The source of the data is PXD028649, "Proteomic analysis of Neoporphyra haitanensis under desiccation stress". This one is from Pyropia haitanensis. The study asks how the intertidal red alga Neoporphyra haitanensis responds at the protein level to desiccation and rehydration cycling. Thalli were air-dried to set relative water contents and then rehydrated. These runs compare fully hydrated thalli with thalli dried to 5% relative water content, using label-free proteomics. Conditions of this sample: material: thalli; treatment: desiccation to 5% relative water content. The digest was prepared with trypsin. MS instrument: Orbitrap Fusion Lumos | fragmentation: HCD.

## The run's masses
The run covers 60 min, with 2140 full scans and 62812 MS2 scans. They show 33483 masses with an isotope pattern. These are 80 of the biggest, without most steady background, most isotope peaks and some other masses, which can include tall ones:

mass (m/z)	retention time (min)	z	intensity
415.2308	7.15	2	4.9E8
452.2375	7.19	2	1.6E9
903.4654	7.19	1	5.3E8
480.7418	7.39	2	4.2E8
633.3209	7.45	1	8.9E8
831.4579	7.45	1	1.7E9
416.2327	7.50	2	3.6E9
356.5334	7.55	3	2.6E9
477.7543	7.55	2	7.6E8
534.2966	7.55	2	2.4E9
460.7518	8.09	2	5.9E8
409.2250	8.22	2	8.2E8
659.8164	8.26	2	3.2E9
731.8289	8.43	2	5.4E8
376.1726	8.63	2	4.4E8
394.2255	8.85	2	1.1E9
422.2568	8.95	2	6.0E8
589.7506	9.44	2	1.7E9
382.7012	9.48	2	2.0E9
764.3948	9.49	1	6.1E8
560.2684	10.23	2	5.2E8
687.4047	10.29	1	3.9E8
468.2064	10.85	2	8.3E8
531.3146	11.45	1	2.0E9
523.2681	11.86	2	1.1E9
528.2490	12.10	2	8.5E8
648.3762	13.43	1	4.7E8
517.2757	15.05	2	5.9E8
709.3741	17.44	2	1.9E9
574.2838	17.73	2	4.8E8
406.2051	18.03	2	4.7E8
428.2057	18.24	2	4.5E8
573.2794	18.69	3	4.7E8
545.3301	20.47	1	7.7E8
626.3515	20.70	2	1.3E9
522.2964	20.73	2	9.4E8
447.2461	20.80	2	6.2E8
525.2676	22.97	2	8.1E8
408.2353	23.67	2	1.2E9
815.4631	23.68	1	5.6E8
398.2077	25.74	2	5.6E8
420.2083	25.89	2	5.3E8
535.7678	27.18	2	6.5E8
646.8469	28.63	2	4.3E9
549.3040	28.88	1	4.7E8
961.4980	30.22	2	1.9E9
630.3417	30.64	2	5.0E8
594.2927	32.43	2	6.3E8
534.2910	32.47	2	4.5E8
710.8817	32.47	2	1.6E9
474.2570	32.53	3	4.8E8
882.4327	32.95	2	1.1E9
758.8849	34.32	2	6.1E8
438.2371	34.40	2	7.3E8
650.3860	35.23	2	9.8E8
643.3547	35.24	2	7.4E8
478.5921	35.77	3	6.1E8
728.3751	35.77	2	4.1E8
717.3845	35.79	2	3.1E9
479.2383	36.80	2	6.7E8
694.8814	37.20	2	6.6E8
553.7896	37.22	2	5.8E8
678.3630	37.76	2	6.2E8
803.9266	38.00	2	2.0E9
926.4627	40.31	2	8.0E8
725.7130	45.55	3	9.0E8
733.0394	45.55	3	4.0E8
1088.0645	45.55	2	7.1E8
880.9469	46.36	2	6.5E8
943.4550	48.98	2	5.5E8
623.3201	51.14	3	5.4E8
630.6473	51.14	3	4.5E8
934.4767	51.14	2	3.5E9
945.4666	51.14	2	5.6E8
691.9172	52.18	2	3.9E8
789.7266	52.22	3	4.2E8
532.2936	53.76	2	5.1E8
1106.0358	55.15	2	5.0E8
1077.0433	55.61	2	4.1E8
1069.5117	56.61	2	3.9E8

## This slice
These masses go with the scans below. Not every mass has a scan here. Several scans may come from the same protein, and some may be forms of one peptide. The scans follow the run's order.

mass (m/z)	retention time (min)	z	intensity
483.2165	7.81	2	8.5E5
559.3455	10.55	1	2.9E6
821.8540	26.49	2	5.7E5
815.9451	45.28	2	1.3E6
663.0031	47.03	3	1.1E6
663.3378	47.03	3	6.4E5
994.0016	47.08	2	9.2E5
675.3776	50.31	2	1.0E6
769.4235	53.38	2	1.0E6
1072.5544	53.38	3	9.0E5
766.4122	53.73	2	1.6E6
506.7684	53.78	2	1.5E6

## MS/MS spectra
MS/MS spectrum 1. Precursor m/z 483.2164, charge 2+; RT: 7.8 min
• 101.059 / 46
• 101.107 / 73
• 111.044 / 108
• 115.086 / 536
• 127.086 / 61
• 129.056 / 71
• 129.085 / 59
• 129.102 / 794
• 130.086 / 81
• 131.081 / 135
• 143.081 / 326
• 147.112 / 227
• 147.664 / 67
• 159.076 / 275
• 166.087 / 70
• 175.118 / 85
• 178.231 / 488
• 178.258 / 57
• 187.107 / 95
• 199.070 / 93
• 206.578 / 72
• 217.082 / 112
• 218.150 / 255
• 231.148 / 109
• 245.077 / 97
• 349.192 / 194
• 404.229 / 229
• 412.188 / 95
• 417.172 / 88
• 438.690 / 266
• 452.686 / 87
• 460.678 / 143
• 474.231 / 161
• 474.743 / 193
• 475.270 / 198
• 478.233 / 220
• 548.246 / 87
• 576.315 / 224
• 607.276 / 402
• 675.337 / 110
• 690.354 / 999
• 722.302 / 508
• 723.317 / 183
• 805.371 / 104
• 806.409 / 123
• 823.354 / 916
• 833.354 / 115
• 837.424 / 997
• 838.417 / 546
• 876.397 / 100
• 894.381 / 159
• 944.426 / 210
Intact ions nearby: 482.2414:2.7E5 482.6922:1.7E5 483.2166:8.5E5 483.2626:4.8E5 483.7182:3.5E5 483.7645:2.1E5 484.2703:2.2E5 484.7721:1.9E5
Rank 1: AATDEEMAK
Confidence in the match: very strong, 99%
Competing matches: none
Interpreted peaks: 823.35 (y7); 129.10 (y1-H2O); 115.09 (a2); 722.30 (y6); 607.28 (y5); 143.08 (b2); 438.69 (y8-H2O²⁺); 218.15 (y2); 147.11 (y1); 478.23 (y4); 349.19 (y3); 894.38 (y8); 130.09 (y1-NH3); 101.11 (K immonium)

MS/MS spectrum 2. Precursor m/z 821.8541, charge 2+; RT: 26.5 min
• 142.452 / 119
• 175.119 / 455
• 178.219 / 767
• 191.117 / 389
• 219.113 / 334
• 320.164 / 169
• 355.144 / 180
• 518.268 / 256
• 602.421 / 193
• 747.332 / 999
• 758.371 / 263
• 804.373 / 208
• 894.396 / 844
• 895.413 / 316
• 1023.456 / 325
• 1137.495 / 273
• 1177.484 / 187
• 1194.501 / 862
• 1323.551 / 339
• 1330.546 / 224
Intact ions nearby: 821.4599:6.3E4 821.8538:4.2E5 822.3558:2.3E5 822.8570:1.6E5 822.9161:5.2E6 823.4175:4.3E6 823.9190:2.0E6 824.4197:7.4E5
Rank 1: AFTEGNEFGGDEVDR
Confidence in the match: very strong, 99%
Competing matches: none
Interpreted peaks: 747.33 (y7); 1194.50 (y11); 894.40 (y8); 175.12 (y1); 191.12 (a2); 1323.55 (y12); 219.11 (b2); 1023.46 (y9); 1137.50 (y10); 1177.48 (y11-NH3); 320.16 (b3)

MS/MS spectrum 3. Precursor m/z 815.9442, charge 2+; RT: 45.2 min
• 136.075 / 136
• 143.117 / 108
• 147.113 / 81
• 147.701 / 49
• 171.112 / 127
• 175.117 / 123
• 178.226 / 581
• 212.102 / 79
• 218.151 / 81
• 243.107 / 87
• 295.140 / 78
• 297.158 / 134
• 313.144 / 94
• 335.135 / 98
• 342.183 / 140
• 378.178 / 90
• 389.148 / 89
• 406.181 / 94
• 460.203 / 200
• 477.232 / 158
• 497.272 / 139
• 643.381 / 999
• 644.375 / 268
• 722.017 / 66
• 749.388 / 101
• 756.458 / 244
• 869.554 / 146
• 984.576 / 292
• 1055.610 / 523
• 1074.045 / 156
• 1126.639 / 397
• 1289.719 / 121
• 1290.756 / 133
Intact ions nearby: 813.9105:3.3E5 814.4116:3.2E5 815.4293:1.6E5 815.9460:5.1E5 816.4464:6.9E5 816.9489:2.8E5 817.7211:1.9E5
Rank 1: VAGNYAADLLPNTLAK
Confidence in the match: very strong, 99%
Competing matches: none
Interpreted peaks: 643.38 (y6); 1055.61 (y10); 1126.64 (y11); 984.58 (y9); 756.46 (y7); 869.55 (y8); 342.18 (b4); 497.27 (internal PNTLA); 136.08 (Y immonium); 171.11 (b2); 1289.72 (y12); 143.12 (a2); 335.14 (internal GNY); 243.11 (internal AGN); 147.11 (y1); 218.15 (y2); 212.10 (internal PN)

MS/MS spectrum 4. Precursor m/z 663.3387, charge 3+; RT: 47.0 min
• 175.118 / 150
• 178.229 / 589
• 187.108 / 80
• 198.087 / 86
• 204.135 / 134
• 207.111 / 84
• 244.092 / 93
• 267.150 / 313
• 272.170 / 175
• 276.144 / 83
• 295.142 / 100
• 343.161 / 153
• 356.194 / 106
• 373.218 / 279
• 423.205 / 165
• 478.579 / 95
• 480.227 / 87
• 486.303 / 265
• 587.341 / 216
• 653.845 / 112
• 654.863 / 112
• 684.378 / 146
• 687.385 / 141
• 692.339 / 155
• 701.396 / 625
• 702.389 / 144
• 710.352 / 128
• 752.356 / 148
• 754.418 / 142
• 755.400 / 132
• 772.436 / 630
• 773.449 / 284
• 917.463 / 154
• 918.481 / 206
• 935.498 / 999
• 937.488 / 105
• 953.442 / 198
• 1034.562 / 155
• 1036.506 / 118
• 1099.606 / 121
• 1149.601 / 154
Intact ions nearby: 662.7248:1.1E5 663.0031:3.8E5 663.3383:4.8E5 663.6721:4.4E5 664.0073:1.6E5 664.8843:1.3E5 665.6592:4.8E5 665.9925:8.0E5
Rank 1: FFQSTVQDLYANTLSPR as its M+1 isotope
Confidence in the match: very strong, 99%
Competing matches: none
Interpreted peaks: 267.15 (a2); 953.44 (b8); 272.17 (y2); 423.21 (b3); 1034.56 (y9); 692.34 (b6-H2O); 1149.60 (y10); 343.16 (internal VQD); 175.12 (y1); 687.39 (y6); 710.35 (b6); 295.14 (b2)

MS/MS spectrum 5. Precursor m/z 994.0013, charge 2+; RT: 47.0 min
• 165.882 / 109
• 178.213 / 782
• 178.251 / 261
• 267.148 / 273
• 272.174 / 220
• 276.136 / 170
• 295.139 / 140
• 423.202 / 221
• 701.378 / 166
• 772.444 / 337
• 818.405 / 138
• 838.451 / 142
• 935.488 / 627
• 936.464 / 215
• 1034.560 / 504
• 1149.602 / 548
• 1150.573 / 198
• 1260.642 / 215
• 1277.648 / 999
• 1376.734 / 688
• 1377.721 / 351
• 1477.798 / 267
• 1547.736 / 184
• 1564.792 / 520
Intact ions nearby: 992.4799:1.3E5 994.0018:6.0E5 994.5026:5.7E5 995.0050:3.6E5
Rank 1: FFQSTVQDLYANTLSPR
Confidence in the match: strong, 90%
Competing matches: none
Interpreted peaks: 1277.65 (y11); 1376.73 (y12); 1149.60 (y10); 1564.79 (y14); 1034.56 (y9); 267.15 (a2); 423.20 (b3); 272.17 (y2); 1260.64 (y11-NH3); 276.14 (internal FQ); 295.14 (b2)

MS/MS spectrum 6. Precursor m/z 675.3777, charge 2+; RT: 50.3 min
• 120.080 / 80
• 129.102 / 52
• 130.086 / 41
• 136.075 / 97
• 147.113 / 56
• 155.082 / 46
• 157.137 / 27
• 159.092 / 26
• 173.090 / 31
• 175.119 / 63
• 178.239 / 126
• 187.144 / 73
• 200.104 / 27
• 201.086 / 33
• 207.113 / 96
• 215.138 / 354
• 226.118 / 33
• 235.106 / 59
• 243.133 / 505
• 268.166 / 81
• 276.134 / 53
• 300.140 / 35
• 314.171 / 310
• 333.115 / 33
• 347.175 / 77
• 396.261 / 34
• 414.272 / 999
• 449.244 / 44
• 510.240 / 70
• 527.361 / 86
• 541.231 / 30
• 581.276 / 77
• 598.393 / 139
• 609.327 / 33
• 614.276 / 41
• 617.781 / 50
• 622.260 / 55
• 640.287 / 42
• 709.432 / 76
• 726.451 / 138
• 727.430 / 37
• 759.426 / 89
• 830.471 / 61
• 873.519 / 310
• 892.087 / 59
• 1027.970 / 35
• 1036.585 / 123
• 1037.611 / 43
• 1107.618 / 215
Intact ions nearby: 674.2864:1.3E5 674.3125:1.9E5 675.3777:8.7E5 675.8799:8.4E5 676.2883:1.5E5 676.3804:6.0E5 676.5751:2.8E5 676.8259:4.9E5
Rank 1: LEAYFQAIPGLK
Confidence in the match: very strong, 99%
Competing matches: none
Interpreted peaks: 414.27 (y4); 243.13 (b2); 215.14 (a2); 314.17 (b3); 873.52 (y8); 1107.62 (y10); 598.39 (y6); 726.45 (y7); 1036.59 (y9); 136.08 (Y immonium); 207.11 (internal AY-CO); 527.36 (y5); 268.17 (internal IPG); 120.08 (F immonium); 235.11 (internal AY); 147.11 (y1); 276.13 (internal FQ); 129.10 (y1-H2O); 155.08 (internal PG); 130.09 (y1-NH3); 396.26 (y4-H2O); 201.09 (internal EA); 200.10 (internal QA)

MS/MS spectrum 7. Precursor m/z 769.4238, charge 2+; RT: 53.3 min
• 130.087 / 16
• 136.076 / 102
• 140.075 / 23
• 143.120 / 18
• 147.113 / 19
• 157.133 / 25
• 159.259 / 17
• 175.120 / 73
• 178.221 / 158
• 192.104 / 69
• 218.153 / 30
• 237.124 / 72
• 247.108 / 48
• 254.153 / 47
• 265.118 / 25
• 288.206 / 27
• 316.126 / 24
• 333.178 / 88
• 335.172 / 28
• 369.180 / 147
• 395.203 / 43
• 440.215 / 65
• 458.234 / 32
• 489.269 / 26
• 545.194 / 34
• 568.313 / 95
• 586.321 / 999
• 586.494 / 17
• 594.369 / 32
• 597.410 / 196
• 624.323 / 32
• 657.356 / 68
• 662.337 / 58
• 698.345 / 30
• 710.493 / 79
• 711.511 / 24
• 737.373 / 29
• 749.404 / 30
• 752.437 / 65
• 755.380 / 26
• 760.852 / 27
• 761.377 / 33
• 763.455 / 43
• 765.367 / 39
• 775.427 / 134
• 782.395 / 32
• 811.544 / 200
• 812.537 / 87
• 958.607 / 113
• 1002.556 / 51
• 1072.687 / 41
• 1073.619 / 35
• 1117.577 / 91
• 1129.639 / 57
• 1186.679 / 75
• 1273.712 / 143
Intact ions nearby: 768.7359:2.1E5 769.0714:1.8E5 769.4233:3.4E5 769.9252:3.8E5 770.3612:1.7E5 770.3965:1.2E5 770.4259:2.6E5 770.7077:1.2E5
Rank 1: YTSGGNFTLPLVIR
Confidence in the match: very strong, 99%
Competing matches: none
Interpreted peaks: 811.54 (y7); 597.41 (y5); 1273.71 (y12); 958.61 (y8); 136.08 (Y immonium); 710.49 (y6); 1186.68 (y11); 175.12 (y1); 237.12 (a2); 247.11 (b2-H2O); 288.21 (y2); 265.12 (b2); 316.13 (internal SGGN)

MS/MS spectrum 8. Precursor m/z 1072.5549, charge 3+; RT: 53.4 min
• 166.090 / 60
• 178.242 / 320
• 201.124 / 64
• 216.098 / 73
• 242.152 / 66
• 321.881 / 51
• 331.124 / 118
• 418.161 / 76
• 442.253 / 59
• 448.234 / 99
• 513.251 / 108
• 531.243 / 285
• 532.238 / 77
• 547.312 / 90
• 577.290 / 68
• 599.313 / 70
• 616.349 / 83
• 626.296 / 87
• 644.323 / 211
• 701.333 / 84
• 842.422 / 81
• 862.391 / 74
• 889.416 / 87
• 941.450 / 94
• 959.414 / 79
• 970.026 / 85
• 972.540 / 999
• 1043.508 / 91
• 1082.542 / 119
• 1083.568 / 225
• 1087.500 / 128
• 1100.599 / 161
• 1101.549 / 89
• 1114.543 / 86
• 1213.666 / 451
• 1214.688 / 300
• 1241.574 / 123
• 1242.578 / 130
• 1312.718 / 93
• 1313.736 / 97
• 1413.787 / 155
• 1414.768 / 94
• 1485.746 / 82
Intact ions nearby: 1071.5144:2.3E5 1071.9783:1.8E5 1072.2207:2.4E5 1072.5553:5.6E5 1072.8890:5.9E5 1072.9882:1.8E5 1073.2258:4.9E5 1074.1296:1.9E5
Rank 1: LSSQDIPTPYNGSLEQATVIQPSQIVDSVK as its M+1 isotope
Confidence in the match: moderate, 80%
Competing matches: LSSQDIPTPYN(+0.98)GSLEQATVIQPSQIVDSVK - very weak, 10%
The extra dalton could be deamidation or an isotope peak.
Interpreted peaks, assuming the first: 972.54 (y9); 1213.67 (y11); 531.24 (b5); 1083.57 (y10-NH3); 644.32 (b6); 1100.60 (y10); 1413.79 (y13); 331.12 (internal SQD); 448.23 (y4); 547.31 (y5); 842.42 (b8); 216.10 (internal SQ); 242.15 (internal IQ); 201.12 (b2)

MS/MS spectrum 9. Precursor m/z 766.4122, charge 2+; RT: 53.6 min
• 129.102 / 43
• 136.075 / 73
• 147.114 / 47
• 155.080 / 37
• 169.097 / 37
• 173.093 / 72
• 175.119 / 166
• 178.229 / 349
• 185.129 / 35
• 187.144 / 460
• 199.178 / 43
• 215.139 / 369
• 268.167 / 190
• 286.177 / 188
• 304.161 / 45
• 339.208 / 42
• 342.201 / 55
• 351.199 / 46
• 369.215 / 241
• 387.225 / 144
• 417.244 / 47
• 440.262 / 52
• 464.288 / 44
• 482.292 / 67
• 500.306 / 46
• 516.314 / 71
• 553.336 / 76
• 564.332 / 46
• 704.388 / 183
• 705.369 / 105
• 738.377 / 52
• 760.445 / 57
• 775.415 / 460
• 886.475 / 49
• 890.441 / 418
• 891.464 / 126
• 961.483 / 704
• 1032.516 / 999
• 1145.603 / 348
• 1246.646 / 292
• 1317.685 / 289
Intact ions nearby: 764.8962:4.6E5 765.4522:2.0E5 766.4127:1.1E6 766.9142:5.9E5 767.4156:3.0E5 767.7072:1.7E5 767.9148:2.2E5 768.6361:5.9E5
Rank 1: TLATLAADAGMVVE(+14.02)R
Confidence in the match: moderate, 70%
Competing matches: none
Interpreted peaks: 1032.52 (y10); 961.48 (y9); 187.14 (a2); 775.42 (y7); 890.44 (y8); 215.14 (b2); 1145.60 (y11); 1246.65 (y12); 1317.69 (y13); 369.22 (b4-H2O); 268.17 (b3-H2O); 286.18 (b3); 175.12 (y1); 387.23 (b4); 553.34 (b6-H2O); 173.09 (internal AT); 516.31 (y4); 342.20 (internal VVE(+14.02)); 417.24 (y3); 500.31 (b5); 155.08 (internal AT-H2O); 185.13 (internal LA)

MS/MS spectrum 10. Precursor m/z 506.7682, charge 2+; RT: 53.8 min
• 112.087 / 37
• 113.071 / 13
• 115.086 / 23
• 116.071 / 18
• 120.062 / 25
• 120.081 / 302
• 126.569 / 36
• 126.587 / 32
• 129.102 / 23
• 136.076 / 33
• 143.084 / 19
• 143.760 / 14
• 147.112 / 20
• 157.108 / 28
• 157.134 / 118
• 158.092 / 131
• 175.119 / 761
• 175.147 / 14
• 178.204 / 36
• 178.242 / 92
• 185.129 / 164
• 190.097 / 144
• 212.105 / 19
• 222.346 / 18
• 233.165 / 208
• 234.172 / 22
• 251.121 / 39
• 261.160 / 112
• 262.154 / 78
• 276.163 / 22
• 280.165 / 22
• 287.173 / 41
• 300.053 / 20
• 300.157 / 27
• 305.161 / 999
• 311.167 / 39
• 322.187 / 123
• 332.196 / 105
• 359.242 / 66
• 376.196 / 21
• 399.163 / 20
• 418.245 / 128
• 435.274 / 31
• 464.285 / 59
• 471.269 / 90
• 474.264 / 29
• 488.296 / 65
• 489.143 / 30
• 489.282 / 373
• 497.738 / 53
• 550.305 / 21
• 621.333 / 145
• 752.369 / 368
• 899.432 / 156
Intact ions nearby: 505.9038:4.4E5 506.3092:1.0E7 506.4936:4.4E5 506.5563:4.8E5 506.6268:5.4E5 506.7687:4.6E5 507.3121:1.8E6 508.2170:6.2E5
Rank 1: IFMFDALR
Confidence in the match: strong, 90%
Competing matches: none
Interpreted peaks: 175.12 (y1); 752.37 (y6); 120.08 (F immonium); 233.17 (a2); 185.13 (internal AL); 899.43 (y7); 621.33 (y5); 158.09 (y1-NH3); 157.13 (internal AL-CO); 261.16 (b2); 359.24 (y3); 311.17 (y5²⁺); 112.09 (R-NH3 immonium); 474.26 (y4); 157.11 (y1-H2O)

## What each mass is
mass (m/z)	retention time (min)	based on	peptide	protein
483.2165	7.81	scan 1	AATDEEMAK	pdhB
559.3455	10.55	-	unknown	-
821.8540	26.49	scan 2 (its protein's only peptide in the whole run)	AFTEGNEFGGDEVDR	Uncharacterized protein (A0ACC3BMM1) (rests on one peptide)
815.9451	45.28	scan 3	VAGNYAADLLPNTLAK	Uncharacterized protein (A0ACC3BW10)
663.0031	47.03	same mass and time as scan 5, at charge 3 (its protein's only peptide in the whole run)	FFQSTVQDLYANTLSPR	Uncharacterized protein (A0ACC3C4A3) (rests on one peptide)
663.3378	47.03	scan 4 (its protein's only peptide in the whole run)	FFQSTVQDLYANTLSPR as its M+1 isotope	Uncharacterized protein (A0ACC3C4A3) (rests on one peptide)
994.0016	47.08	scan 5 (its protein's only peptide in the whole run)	FFQSTVQDLYANTLSPR	Uncharacterized protein (A0ACC3C4A3) (rests on one peptide)
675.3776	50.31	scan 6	LEAYFQAIPGLK	pdhB
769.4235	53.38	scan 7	YTSGGNFTLPLVIR	pdhB
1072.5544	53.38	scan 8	LSSQDIPTPYNGSLEQATVIQPSQIVDSVK as its M+1 isotope (uncertain)	pdhB
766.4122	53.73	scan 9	TLATLAADAGMVVE(+14.02)R (uncertain)	Uncharacterized protein (A0ACC3BW10), if the peptide is right
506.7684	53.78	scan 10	IFMFDALR	pdhB

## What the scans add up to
- Scans 1, 6, 7, 8 and 10: 5 peptides of Pyruvate dehydrogenase E1 component subunit beta (pdhB, Q1XDM1, Pyropia yezoensis). These scans cover residues 4-20, 103-116, 133-144 and 291-320 of its 331 residues.